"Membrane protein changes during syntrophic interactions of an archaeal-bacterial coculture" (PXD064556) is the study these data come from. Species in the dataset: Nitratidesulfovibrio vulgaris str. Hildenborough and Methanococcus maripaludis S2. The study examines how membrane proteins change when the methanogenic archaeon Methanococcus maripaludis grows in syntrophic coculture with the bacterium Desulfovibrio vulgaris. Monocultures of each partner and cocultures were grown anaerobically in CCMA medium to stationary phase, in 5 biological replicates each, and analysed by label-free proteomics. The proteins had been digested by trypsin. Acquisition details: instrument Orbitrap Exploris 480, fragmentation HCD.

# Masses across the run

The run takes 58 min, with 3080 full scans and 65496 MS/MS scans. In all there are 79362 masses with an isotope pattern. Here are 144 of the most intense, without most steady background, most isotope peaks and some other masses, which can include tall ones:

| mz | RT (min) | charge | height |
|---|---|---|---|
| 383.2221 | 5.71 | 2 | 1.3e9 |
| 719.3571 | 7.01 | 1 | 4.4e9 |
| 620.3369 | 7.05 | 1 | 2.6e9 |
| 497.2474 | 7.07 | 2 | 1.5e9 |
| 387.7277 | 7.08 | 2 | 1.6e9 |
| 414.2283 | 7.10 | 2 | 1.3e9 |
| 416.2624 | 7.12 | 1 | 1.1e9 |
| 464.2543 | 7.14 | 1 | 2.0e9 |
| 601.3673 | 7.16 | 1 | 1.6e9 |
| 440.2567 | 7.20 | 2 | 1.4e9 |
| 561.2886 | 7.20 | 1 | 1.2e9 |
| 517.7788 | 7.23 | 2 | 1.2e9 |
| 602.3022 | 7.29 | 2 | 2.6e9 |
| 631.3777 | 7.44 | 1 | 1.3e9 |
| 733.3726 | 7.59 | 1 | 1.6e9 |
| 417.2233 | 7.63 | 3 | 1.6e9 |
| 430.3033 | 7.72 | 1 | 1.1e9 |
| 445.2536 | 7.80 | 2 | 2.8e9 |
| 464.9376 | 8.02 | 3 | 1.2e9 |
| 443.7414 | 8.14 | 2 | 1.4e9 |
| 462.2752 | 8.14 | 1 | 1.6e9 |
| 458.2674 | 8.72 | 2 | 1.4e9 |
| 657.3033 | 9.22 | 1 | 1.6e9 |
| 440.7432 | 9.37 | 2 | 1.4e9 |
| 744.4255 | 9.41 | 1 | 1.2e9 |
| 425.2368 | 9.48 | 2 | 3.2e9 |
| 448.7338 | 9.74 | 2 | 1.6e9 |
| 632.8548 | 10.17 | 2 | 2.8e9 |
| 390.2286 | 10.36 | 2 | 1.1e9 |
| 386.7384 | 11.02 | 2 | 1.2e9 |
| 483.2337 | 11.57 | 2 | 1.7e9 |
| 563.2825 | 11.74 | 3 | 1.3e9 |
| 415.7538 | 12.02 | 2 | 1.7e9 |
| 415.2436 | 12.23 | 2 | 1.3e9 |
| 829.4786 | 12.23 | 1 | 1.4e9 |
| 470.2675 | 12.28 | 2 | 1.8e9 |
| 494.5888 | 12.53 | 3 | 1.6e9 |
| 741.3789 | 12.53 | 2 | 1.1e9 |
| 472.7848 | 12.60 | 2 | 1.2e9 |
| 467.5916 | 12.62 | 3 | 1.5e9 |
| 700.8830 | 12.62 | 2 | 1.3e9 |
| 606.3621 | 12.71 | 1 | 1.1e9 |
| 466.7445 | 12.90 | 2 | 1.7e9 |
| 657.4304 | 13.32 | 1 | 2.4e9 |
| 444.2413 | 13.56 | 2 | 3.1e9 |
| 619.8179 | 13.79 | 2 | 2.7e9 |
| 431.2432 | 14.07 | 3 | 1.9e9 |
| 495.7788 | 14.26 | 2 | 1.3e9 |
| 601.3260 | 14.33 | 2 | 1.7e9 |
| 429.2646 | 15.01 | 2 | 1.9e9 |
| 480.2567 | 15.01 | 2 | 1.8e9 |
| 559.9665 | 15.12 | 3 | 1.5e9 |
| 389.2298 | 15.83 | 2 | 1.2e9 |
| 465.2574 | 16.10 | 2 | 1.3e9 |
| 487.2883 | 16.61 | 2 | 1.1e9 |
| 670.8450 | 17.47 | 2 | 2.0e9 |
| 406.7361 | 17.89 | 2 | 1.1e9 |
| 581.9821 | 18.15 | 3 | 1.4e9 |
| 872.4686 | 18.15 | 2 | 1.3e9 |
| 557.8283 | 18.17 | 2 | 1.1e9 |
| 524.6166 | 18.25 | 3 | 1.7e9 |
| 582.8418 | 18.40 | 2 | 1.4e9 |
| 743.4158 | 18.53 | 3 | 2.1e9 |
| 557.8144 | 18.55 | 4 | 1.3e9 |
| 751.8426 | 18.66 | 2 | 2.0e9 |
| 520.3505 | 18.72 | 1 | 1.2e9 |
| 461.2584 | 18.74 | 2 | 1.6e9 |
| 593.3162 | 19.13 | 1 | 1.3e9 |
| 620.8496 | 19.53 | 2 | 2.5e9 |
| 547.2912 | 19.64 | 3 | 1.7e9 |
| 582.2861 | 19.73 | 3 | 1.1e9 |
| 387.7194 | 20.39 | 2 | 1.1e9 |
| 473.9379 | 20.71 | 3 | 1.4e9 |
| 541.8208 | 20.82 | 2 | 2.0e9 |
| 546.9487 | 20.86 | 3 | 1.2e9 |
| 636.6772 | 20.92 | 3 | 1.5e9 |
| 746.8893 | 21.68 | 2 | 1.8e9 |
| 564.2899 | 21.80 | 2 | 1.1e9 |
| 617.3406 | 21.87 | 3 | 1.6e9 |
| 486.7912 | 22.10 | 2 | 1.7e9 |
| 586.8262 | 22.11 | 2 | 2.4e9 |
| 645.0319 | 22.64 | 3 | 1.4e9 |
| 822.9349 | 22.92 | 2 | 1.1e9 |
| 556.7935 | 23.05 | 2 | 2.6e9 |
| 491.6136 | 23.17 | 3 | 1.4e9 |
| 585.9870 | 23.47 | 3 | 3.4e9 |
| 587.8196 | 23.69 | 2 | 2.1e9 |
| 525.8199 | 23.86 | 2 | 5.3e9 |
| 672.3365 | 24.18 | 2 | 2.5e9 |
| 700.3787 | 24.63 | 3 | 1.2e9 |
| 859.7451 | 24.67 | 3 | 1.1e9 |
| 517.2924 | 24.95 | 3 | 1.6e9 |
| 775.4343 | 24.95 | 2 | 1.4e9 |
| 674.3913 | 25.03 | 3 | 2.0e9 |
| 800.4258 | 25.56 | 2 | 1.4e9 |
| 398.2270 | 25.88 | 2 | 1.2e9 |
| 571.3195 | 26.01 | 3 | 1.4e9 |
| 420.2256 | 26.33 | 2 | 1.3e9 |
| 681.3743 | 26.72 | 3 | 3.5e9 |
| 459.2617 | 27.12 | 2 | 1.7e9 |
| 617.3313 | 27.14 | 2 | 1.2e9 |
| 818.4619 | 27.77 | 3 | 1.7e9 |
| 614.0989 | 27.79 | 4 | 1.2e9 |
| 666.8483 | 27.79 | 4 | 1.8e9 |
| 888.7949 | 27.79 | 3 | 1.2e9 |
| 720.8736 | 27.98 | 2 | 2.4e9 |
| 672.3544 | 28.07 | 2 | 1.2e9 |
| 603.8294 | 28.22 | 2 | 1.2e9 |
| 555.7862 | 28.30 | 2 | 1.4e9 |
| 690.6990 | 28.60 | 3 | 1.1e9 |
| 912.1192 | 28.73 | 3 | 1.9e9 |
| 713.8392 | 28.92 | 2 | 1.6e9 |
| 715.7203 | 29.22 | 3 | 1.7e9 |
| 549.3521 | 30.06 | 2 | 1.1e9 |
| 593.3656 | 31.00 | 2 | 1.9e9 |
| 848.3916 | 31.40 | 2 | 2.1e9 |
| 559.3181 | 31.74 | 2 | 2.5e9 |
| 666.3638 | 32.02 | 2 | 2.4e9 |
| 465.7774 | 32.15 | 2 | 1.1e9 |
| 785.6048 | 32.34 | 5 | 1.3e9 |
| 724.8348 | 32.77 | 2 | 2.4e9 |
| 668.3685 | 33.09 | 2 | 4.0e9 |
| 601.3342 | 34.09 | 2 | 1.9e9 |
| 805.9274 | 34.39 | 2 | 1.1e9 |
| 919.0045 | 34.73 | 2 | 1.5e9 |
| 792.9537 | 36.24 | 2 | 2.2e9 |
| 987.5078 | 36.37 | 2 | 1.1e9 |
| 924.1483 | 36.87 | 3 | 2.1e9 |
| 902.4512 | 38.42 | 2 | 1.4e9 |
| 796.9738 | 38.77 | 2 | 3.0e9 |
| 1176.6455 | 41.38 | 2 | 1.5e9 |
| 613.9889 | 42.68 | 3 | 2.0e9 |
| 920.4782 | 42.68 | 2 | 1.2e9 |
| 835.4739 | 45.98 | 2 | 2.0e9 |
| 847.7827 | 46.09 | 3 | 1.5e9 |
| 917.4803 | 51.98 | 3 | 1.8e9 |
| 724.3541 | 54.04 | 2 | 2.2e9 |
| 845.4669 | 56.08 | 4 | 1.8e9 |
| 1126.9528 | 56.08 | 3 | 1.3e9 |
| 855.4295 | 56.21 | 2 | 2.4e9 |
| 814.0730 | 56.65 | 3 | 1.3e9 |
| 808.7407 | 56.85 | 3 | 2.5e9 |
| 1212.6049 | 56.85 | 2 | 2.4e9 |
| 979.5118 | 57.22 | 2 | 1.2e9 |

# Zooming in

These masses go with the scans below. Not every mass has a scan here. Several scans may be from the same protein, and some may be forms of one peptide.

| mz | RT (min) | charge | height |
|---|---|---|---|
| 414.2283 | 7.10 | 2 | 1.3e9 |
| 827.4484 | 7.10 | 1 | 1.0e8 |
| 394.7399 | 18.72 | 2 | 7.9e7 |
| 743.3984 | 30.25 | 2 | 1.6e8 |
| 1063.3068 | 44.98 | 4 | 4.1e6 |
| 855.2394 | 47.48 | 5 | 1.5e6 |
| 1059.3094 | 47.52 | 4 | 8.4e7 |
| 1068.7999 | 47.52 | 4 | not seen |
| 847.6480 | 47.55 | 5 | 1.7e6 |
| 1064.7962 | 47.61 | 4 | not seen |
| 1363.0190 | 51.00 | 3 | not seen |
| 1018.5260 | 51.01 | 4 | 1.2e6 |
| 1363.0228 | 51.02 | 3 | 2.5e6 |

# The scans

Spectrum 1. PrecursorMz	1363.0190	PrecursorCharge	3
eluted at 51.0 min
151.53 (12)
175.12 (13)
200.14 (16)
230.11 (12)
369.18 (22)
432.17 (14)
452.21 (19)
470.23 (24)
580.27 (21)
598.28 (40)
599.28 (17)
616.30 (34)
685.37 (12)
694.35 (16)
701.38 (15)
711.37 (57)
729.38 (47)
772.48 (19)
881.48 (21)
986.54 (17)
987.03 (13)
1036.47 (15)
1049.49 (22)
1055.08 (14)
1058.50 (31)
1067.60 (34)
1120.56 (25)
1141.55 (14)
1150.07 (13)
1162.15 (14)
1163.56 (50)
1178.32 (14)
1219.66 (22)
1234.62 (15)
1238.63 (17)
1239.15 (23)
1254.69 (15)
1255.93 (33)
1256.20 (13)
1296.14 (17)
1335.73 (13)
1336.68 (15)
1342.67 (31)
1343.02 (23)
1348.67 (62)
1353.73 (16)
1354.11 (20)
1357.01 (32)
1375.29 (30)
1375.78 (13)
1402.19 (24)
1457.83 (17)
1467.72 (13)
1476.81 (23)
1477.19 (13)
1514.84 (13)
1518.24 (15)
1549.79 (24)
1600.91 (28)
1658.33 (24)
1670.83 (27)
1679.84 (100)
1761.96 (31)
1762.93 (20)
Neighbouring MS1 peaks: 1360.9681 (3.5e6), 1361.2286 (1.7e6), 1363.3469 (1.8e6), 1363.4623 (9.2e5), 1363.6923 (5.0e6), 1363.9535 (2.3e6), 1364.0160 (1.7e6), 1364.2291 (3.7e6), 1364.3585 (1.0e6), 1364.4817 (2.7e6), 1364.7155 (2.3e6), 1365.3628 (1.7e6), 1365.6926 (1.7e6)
Marked peaks: y1 = 175.12; internal-TQ = 230.11; b4-H2O = 369.18; b5-H2O = 470.23; b6-H2O = 598.28; b6-NH3 = 599.28; b6 = 616.30; a7 = 701.38; b7-H2O = 711.37; b7 = 729.38; y7 = 772.48; y16++ = 881.48; y18++ = 986.54; b19-H2O++ = 1049.49; y19++ = 1055.08; b19++ = 1058.50; y21++ = 1162.15; b21++ = 1163.56; y22++ = 1219.66; y23++ = 1296.14; y12 = 1335.73; p-H2O+++ = 1357.01; y25++ = 1402.19; y26++ = 1467.72; y27++ = 1518.24; y30-H2O++ = 1670.83; y30++ = 1679.84; y16 = 1761.96
First choice: EGTVTQIPILTMPDDDITHPIPDLTGYITEGQIVLSR and a calcium ion in place of two protons (+37.947 Da), position not fixed by the fragments
Confidence: 40%
Not ruled out: anything else (prob. 60%)
Source protein: A-type ATP synthase subunit B (atpB, Q6LYE6), if the peptide is right

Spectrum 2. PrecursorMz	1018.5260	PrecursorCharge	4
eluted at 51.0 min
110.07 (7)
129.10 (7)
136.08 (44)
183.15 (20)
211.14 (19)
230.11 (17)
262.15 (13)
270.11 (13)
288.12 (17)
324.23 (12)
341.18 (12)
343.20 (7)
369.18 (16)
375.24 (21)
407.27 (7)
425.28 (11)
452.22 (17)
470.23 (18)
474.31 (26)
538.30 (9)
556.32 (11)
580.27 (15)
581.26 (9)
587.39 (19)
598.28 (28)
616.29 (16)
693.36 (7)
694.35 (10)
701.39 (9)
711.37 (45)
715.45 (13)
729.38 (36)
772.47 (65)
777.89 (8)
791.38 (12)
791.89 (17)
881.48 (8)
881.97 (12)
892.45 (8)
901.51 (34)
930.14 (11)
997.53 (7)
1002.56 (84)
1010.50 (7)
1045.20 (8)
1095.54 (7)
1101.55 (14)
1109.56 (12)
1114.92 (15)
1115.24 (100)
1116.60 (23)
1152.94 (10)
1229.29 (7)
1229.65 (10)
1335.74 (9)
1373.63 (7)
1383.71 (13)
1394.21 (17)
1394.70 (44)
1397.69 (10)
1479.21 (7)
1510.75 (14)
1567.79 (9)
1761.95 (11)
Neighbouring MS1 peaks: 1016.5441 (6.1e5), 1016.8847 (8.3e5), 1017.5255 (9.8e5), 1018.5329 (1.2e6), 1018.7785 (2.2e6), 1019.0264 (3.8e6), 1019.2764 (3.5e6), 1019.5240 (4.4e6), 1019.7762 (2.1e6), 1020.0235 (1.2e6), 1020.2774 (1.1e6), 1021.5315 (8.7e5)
Marked peaks: nothing assigned
First choice: none found

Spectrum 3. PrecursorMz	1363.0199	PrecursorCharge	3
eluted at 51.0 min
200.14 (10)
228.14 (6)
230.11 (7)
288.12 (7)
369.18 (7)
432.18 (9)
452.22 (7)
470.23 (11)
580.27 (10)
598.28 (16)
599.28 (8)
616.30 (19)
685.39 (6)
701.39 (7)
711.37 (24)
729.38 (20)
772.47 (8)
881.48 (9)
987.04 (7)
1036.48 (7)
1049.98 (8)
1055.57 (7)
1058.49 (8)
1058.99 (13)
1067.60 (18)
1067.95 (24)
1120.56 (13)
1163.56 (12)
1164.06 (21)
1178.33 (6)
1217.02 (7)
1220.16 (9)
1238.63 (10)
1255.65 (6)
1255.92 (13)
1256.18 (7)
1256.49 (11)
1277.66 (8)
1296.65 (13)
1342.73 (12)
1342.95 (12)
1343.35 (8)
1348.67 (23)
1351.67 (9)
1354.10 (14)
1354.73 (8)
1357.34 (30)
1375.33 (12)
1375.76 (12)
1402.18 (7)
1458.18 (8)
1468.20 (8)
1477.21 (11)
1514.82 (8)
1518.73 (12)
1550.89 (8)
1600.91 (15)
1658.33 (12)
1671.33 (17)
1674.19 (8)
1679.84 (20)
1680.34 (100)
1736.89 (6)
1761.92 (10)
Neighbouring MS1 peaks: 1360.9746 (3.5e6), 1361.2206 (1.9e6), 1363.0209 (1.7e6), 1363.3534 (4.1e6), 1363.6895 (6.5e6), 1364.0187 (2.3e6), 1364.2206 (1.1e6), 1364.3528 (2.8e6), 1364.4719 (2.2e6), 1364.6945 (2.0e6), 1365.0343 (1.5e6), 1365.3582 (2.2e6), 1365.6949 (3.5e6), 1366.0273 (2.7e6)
Marked peaks: b3 = 288.12; b4-H2O = 369.18; b5-H2O = 470.23; b6-H2O = 598.28; b6-NH3 = 599.28; b6 = 616.30; a7 = 701.39; b7-H2O = 711.37; b7 = 729.38; y7 = 772.47; y16++ = 881.48; b19-NH3++ = 1049.98; b19++ = 1058.49; b19++ iso1 = 1058.99; b21++ = 1163.56; b21++ iso1 = 1164.06; y22++ = 1238.63; p-NH3+++ = 1357.34; y25++ = 1402.18; y30-NH3++ = 1671.33; y30++ = 1679.84
First choice: EGTVTQIPILTMPDDDITHPIPDLTGYITEGQIVLSR plus a calcium ion in place of two protons (+37.947 Da), site not determined
Confidence: 40%
Not ruled out: anything else (prob. 60%)
Source protein: A-type ATP synthase subunit B (atpB, Q6LYE6), if the peptide is right

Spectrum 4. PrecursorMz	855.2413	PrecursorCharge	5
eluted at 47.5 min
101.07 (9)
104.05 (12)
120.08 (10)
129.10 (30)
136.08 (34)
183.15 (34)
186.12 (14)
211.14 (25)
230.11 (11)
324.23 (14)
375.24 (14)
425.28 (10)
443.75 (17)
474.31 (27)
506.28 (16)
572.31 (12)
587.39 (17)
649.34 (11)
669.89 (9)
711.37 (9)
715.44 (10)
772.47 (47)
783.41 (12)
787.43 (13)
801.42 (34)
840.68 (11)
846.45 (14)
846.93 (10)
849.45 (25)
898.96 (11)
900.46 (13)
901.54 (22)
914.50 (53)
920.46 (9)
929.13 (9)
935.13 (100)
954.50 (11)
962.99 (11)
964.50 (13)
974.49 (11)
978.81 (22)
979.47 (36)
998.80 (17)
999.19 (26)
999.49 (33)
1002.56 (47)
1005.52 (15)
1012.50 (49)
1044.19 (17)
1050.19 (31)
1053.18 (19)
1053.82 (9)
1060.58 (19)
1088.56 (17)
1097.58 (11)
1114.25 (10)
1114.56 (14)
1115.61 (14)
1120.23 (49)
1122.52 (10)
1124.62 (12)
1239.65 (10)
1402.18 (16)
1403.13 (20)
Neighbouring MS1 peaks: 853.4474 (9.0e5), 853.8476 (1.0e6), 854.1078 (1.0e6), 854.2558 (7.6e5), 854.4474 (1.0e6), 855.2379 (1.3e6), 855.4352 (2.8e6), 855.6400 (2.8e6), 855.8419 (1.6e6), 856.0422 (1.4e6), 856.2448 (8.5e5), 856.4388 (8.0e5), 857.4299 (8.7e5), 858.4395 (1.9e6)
Marked peaks: imm. Q = 101.07; imm. M = 104.05; imm. Y = 136.08; internal-IP-CO = 183.15; b2 = 186.12; internal-IP = 211.14; internal-TQ = 230.11; internal-IPI = 324.23; y3 = 375.24; internal-PILT = 425.28; y4 = 474.31; b10++ = 506.28; b6 = 572.31; y5 = 587.39; b13++ = 669.89; y6 = 715.44; y7 = 772.47; b8-H2O = 783.41; b8 = 801.42; b17++ = 898.96; y16++ = 900.46; b9 = 914.50; y25+++ = 935.13; y26+++ = 978.81; y9 = 1002.56; y18++ = 1005.52; y27+++ = 1012.50; y28+++ = 1050.19; b29+++ = 1053.18; y30+++ = 1120.23; b11 = 1124.62; y25++ = 1402.18
First choice: GKEGTVTQIPILTMPDDDITHPIPDLTGYITEGQIVLSR with a potassium ion in place of a proton (+37.956 Da) (unlocalised)
Confidence: 90%
Source protein: A-type ATP synthase subunit B (atpB, Q6LYE6)

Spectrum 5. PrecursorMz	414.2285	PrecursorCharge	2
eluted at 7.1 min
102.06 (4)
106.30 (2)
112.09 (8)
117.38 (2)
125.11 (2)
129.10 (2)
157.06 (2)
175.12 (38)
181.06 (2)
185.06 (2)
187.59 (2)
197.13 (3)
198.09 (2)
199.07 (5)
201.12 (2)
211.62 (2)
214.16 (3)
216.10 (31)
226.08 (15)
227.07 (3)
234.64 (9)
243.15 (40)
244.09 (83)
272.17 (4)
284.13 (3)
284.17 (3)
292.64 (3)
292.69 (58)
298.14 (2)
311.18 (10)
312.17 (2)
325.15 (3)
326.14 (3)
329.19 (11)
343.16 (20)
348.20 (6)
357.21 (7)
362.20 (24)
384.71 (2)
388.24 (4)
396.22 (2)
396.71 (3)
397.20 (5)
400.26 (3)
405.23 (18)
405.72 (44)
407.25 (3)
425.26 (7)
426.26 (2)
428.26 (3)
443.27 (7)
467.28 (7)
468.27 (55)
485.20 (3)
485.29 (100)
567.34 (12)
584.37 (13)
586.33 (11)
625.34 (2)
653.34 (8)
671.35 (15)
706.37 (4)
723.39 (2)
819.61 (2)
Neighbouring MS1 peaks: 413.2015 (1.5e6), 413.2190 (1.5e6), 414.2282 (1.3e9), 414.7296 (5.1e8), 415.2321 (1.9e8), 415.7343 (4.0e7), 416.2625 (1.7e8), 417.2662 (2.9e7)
Marked peaks: imm. E = 102.06; imm. R-NH3 = 112.09; y1 = 175.12; internal-VP = 197.13; a2 = 216.10; b2-H2O = 226.08; b2-NH3 = 227.07; y4-NH3++ = 234.64; y4++ = 243.15; b2 = 244.09; y5-NH3++ = 284.17; y5++ = 292.69; internal-PGR = 311.18; b3-H2O = 325.15; b3-NH3 = 326.14; b3 = 343.16; y6-H2O++ = 348.20; y6++ = 357.21; y3 = 388.24; p-NH3++ = 405.72; y4-H2O = 467.28; y4-NH3 = 468.27; y4 = 485.29; y5-NH3 = 567.34; y5 = 584.37; a6 = 625.34; b6 = 653.34
First choice: NEVPGRR
Confidence: 98%
Source protein: A-type ATP synthase subunit B (atpB, Q6LYE6)

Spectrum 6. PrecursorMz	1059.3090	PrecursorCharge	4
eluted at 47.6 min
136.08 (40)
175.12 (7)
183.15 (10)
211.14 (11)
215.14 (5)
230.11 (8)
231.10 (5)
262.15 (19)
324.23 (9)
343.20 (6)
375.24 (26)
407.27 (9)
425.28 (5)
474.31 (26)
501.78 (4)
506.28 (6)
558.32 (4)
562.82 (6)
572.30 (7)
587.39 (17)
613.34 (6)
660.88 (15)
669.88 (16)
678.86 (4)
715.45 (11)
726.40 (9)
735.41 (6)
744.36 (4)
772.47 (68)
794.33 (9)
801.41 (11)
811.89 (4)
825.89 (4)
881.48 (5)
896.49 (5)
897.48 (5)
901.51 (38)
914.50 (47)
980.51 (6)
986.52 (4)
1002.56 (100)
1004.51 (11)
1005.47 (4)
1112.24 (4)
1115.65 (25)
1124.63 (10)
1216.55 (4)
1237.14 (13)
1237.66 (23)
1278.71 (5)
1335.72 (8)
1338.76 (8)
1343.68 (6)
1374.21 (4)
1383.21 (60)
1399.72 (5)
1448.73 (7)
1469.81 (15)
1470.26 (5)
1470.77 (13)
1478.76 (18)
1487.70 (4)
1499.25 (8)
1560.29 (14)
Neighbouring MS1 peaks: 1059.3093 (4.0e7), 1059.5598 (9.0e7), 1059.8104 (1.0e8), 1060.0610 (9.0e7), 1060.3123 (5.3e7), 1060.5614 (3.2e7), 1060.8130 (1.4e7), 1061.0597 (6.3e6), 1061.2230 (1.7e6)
Relative to scan 4, this peptide measures about 37.96 Da lighter. The peaks in common include scan 4's b11, b13++, y3, y4, y5, y6, y7 and y9. Shifted by that mass, divided by the ion's charge: that scan's y16++ to 881.48, y25++ to 1383.21.
Marked peaks: imm. Y = 136.08; y1 = 175.12; internal-IP-CO = 183.15; internal-IP = 211.14; internal-LT = 215.14; internal-TQ = 230.11; internal-TE = 231.10; y2 = 262.15; internal-IPI = 324.23; internal-TQI = 343.20; y3 = 375.24; internal-PILT = 425.28; y4 = 474.31; y9++ = 501.78; b10++ = 506.28; y10++ = 558.32; b11++ = 562.82; b6 = 572.30; y5 = 587.39; b13-H2O++ = 660.88; b13++ = 669.88; y6 = 715.45; b14-H2O++ = 726.40; b14++ = 735.41; y7 = 772.47; b8 = 801.41; y16++ = 881.48; b9-H2O = 896.49; y8 = 901.51; b9 = 914.50; y9 = 1002.56; b19-NH3++ = 1004.51; y10 = 1115.65; b11 = 1124.63; b23++ = 1237.14; y11 = 1278.71; y12 = 1335.72; b13 = 1338.76; y25-H2O++ = 1374.21; y25++ = 1383.21; b26++ = 1399.72; y26++ = 1448.73; b14 = 1469.81; b28++ = 1478.76; y27++ = 1499.25; b29++ = 1560.29
First choice: GKEGTVTQIPILTMPDDDITHPIPDLTGYITEGQIVLSR
Confidence: 99%
Source protein: A-type ATP synthase subunit B (atpB, Q6LYE6)

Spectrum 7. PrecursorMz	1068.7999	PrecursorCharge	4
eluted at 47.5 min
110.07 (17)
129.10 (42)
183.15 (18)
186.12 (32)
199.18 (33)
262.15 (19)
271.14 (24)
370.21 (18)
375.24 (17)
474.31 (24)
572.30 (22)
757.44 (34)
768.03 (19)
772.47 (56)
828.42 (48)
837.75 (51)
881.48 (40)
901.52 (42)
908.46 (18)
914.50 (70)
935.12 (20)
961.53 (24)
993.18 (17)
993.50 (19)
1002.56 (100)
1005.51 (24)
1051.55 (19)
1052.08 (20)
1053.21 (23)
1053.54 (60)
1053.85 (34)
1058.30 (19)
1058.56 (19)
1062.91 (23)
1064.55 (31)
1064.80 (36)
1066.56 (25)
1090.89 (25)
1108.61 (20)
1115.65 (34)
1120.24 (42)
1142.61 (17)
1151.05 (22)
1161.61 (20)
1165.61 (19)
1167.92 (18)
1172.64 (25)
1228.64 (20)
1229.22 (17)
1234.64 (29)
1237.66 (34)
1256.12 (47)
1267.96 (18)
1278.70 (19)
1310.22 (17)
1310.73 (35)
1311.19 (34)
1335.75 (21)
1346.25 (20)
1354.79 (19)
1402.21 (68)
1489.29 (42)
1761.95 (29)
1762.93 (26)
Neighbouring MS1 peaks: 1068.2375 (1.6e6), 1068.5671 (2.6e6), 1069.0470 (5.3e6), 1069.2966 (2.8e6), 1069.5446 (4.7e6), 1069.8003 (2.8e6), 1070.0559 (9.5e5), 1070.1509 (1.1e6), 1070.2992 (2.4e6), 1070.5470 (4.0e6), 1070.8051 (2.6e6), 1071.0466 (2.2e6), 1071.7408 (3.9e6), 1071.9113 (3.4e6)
Marked peaks: imm. H = 110.07; b2 = 186.12; y2 = 262.15; y3 = 375.24; y4 = 474.31; b6 = 572.30; y7 = 772.47; b23+++ = 837.75; y16++ = 881.48; y8 = 901.52; b25+++ = 908.46; b9 = 914.50; y25+++ = 935.12; y9 = 1002.56; p-NH3++++ = 1064.55; p-NH3++++ iso1 = 1064.80; b30+++ = 1090.89; y10 = 1115.65; y30+++ = 1120.24; b21++ = 1151.05; y21-NH3++ = 1161.61; b23++ = 1256.12; y11 = 1278.70; y12 = 1335.75; y25++ = 1402.21; y16 = 1761.95
First choice: GKEGTVTQIPILTMPDDDITH[+15.9949]PIPDLTGYITEGQIVLSR with a sodium ion in place of a proton (+21.982 Da); the site is not settled
Confidence: 15%
Not ruled out: GKEGTVTQIPILTM[+15.9949]PDDDITHPIPDLTGYITEGQIVLSR, carrying a sodium ion in place of a proton (+21.982 Da) at an undetermined site (prob. 15%); anything else (prob. 70%)
Localization is not certain.
Source protein: A-type ATP synthase subunit B (atpB, Q6LYE6), if the peptide is right

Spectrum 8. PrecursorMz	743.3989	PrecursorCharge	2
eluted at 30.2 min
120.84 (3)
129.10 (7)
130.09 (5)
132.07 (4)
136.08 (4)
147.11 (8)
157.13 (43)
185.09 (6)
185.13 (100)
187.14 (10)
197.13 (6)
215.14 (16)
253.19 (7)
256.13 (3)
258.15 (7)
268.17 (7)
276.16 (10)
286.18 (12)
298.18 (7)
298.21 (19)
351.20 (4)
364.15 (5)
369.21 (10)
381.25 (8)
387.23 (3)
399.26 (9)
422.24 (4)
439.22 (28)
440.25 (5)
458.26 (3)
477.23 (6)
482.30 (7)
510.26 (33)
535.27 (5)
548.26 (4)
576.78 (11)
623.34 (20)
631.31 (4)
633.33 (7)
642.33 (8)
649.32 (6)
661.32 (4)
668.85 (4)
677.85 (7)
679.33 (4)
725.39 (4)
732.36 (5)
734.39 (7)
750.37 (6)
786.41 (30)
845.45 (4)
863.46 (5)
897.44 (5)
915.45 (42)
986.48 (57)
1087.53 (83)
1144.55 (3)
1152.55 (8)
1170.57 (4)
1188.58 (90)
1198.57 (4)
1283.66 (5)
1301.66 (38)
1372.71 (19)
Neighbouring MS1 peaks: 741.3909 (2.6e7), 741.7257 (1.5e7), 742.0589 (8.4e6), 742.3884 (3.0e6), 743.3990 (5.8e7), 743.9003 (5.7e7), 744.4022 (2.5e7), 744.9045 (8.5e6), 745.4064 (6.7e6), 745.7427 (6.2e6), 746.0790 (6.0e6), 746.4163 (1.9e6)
Marked peaks: y1-H2O = 129.10; y1-NH3 = 130.09; imm. Y = 136.08; y1 = 147.11; a2 = 157.13; b2 = 185.13; internal-LT-CO = 187.14; internal-LT-H2O = 197.13; internal-LT = 215.14; y2-H2O = 258.15; internal-ALT-H2O = 268.17; y2 = 276.16; internal-ALT = 286.18; b3 = 298.21; internal-AEY = 364.15; b4-H2O = 381.25; b4 = 399.26; y3 = 439.22; internal-AEYL = 477.23; b5-H2O = 482.30; y4 = 510.26; y9-H2O++ = 535.27; y5 = 623.34; y11-H2O++ = 642.33; y12-H2O++ = 677.85; p-H2O++ = 734.39; y6 = 786.41; b8 = 863.46; y7-H2O = 897.44; y7 = 915.45; y8 = 986.48; y9 = 1087.53; y10-H2O = 1170.57; y10 = 1188.58; y11-H2O = 1283.66; y11 = 1301.66; y12 = 1372.71
First choice: IALTTAEYLAYEK
Confidence: 99%
Source protein: A-type ATP synthase subunit B (atpB, Q6LYE6)

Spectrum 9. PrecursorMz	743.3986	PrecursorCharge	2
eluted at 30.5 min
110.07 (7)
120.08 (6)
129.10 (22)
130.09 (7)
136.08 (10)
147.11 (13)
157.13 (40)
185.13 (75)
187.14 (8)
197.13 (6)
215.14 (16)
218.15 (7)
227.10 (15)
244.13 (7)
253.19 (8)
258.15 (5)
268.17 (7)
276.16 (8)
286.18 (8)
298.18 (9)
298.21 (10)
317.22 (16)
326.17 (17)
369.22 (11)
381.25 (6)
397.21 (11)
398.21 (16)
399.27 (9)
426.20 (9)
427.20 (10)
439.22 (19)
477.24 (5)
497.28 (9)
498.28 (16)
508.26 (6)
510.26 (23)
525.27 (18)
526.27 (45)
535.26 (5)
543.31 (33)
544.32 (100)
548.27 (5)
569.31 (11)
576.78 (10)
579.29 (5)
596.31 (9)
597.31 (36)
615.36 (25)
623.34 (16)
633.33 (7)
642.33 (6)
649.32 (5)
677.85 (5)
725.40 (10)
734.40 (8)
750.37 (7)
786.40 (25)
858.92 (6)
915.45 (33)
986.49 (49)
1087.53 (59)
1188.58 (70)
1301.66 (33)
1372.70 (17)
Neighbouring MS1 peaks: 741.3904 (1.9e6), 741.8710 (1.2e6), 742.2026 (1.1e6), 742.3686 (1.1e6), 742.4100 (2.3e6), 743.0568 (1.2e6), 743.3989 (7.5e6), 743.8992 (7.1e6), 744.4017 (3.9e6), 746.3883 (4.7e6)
Same precursor as scan 8 and at about the same time. Recurring here: that scan's y5, y6, y7, y8, y9, y10, y11 and y12.
Marked peaks: y1-H2O = 129.10; y1-NH3 = 130.09; imm. Y = 136.08; y1 = 147.11; a2 = 157.13; b2 = 185.13; internal-LT-CO = 187.14; internal-LT-H2O = 197.13; internal-LT = 215.14; y2-H2O = 258.15; internal-ALT-H2O = 268.17; y2 = 276.16; internal-ALT = 286.18; b3 = 298.21; b4-H2O = 381.25; y3 = 439.22; internal-AEYL = 477.24; y4 = 510.26; y9-H2O++ = 535.26; y5 = 623.34; y11-H2O++ = 642.33; y12-H2O++ = 677.85; p-H2O++ = 734.40; y6 = 786.40; y7 = 915.45; y8 = 986.49; y9 = 1087.53; y10 = 1188.58; y11 = 1301.66; y12 = 1372.70
First choice: IALTTAEYLAYEK
Confidence: 99%
Source protein: A-type ATP synthase subunit B (atpB, Q6LYE6)

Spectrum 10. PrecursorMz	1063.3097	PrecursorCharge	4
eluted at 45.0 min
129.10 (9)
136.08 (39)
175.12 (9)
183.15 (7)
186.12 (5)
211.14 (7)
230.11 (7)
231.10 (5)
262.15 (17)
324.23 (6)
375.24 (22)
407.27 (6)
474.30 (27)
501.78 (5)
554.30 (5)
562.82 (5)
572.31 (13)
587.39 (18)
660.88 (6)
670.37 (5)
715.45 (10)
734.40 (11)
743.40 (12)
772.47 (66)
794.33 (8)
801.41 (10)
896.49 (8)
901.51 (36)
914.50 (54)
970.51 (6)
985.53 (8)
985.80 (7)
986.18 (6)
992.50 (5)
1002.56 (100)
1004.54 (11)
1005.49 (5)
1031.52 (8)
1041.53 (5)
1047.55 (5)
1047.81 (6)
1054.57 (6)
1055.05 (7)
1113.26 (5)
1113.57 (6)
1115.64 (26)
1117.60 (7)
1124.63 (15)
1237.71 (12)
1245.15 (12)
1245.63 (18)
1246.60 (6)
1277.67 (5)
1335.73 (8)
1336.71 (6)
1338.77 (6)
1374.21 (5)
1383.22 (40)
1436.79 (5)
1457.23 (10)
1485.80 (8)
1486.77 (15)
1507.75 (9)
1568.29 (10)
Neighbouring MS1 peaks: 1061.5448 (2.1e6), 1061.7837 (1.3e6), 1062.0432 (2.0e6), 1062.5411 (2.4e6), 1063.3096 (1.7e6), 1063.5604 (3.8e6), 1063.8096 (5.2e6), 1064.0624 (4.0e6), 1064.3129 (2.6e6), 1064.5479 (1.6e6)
Against scan 6, the neutral mass is about 16.00 Da heavier. Recurring here: scan 6's y6, y7, y8, y9, y9++, y10, y12 and y25++. Moved by the same mass, divided by the ion's charge: that scan's b14 to 1485.80, b14++ to 743.40, b23++ to 1245.15, b28++ to 1486.77, b29++ to 1568.29.
Marked peaks: imm. Y = 136.08; y1 = 175.12; internal-IP-CO = 183.15; b2 = 186.12; internal-IP = 211.14; internal-TQ = 230.11; internal-TE = 231.10; y2 = 262.15; internal-IPI = 324.23; y3 = 375.24; y4 = 474.30; y9++ = 501.78; b6-H2O = 554.30; b11++ = 562.82; b6 = 572.31; y5 = 587.39; b13-H2O++ = 660.88; y6 = 715.45; b14-H2O++ = 734.40; b14++ = 743.40; y7 = 772.47; b8 = 801.41; b9-H2O = 896.49; y8 = 901.51; b9 = 914.50; y9-NH3 = 985.53; y9 = 1002.56; y10 = 1115.64; b11 = 1124.63; b12 = 1237.71; b23++ = 1245.15; y12 = 1335.73; b13 = 1338.77; y25-H2O++ = 1374.21; y25++ = 1383.22; y13 = 1436.79; b14 = 1485.80; b28++ = 1486.77; b29++ = 1568.29
First choice: GKEGTVTQIPILTM[+15.9949]PDDDITHPIPDLTGYITEGQIVLSR
Confidence: 99%
Source protein: A-type ATP synthase subunit B (atpB, Q6LYE6)

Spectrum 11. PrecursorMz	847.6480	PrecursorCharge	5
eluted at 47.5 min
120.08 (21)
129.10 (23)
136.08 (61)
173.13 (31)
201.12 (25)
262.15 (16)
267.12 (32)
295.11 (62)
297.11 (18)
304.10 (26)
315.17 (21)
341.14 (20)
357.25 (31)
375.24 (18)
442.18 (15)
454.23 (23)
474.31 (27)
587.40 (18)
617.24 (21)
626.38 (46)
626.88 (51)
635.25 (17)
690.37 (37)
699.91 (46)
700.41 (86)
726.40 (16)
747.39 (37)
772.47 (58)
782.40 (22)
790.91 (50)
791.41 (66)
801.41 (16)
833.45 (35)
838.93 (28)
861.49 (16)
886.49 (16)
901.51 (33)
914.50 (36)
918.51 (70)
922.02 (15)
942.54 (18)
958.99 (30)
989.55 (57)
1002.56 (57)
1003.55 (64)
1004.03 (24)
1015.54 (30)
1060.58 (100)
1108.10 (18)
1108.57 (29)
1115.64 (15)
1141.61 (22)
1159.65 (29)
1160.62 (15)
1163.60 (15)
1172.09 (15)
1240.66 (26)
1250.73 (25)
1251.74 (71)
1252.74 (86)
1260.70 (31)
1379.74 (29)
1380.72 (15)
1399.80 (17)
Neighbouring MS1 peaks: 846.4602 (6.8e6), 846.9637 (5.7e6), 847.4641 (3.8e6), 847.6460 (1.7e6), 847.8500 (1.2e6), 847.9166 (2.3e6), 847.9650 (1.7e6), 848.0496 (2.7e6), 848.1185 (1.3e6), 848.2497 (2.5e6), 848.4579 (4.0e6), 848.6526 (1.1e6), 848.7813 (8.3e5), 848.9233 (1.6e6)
The same neutral mass as scan 6, in a different charge state and at about the same time. The peaks in common include that scan's y2, y3, y4, y5, y7, y8, y9 and y10.
Marked peaks: imm. Y = 136.08; y2 = 262.15; b3 = 315.17; y3 = 375.24; y4 = 474.31; y5 = 587.40; b14-H2O++ = 726.40; y7 = 772.47; b8 = 801.41; y8 = 901.51; b9 = 914.50; y9 = 1002.56; y9 iso1 = 1003.55; y10 = 1115.64; b22-NH3++ = 1172.09; y11-H2O = 1260.70
First choice: GKEGTVTQIPILTMPDDDITHPIPDLTGYITEGQIVLSR
Confidence: 90%
Source protein: A-type ATP synthase subunit B (atpB, Q6LYE6)
Likely co-fragmented peptide: DMGMTVAAGMAIQVTAK (2+), giving b3 = 304.10; b6 = 635.25; y8 = 861.49; y9 = 918.51; y10 = 989.55; y11 = 1060.58; y12 = 1159.65

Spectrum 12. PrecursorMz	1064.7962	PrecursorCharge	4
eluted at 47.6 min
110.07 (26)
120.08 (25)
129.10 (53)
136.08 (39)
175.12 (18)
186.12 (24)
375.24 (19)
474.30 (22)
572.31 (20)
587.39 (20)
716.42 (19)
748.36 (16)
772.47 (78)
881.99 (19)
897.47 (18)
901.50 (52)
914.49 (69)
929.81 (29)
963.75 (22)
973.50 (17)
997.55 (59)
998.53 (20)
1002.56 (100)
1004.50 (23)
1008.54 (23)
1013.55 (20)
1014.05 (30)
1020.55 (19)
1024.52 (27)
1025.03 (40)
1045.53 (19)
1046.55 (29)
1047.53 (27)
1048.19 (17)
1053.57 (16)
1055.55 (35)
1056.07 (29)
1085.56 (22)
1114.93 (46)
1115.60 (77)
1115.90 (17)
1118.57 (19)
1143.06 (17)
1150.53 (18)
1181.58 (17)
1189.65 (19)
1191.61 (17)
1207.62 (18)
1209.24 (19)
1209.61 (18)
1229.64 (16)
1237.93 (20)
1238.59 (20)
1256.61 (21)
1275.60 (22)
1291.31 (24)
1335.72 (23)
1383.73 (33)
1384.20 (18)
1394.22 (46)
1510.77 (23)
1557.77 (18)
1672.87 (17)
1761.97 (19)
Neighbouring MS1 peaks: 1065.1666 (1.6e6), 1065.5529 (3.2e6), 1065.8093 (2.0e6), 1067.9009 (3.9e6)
Marked peaks: imm. H = 110.07; imm. Y = 136.08; y1 = 175.12; b2 = 186.12; y3 = 375.24; y4 = 474.30; b6 = 572.31; y5 = 587.39; y7 = 772.47; b9-NH3 = 897.47; y8 = 901.50; b9 = 914.49; y25+++ = 929.81; y26+++ = 973.50; y9 = 1002.56; y19-NH3++ = 1046.55; b30+++ = 1085.56; y30+++ = 1114.93; b21++ = 1143.06; b22++ = 1191.61; y12 = 1335.72; y25++ = 1394.22; y28-H2O++ = 1557.77; y16 = 1761.97
First choice: GKEGTVTQIPILTMPDDDITHPIPDLTGYITEGQIVLSR + a sodium ion in place of a proton (+21.982 Da) (site open)
Confidence: 40%
Not ruled out: anything else (prob. 60%)
Source protein: A-type ATP synthase subunit B (atpB, Q6LYE6), if the peptide is right

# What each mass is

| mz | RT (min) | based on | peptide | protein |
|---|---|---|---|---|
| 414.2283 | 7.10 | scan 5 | NEVPGRR | atpB |
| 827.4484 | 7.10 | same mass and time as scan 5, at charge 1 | NEVPGRR | atpB |
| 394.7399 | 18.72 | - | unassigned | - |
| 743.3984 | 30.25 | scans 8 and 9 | IALTTAEYLAYEK | atpB |
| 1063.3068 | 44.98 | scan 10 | GKEGTVTQIPILTM[+15.9949]PDDDITHPIPDLTGYITEGQIVLSR | atpB |
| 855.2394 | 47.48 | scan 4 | GKEGTVTQIPILTMPDDDITHPIPDLTGYITEGQIVLSR with a potassium ion in place of a proton (+37.956 Da); the site is not settled | atpB |
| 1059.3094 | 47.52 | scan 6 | GKEGTVTQIPILTMPDDDITHPIPDLTGYITEGQIVLSR | atpB |
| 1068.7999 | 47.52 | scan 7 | GKEGTVTQIPILTMPDDDITH[+15.9949]PIPDLTGYITEGQIVLSR, carrying a sodium ion in place of a proton (+21.982 Da) at an undetermined site (only a guess) | atpB, if the peptide is right |
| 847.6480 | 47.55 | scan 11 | GKEGTVTQIPILTMPDDDITHPIPDLTGYITEGQIVLSR | atpB |
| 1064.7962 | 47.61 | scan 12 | GKEGTVTQIPILTMPDDDITHPIPDLTGYITEGQIVLSR, carrying a sodium ion in place of a proton (+21.982 Da) at an undetermined site (only a guess) | atpB, if the peptide is right |
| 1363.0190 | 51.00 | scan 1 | EGTVTQIPILTMPDDDITHPIPDLTGYITEGQIVLSR and a calcium ion in place of two protons (+37.947 Da), position not fixed by the fragments (only a guess) | atpB, if the peptide is right |
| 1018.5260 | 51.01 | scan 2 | unassigned | - |
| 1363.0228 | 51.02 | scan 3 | EGTVTQIPILTMPDDDITHPIPDLTGYITEGQIVLSR and a calcium ion in place of two protons (+37.947 Da), position not fixed by the fragments (only a guess) | atpB, if the peptide is right |

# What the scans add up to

- Scans 4, 5, 6, 8, 9, 10 and 11: 3 peptides of A-type ATP synthase subunit B (atpB, Q6LYE6). These scans cover residues 232-244, 270-276 and 298-336 of its 462 residues. Scans 1, 3, 7 and 12 may belong here too.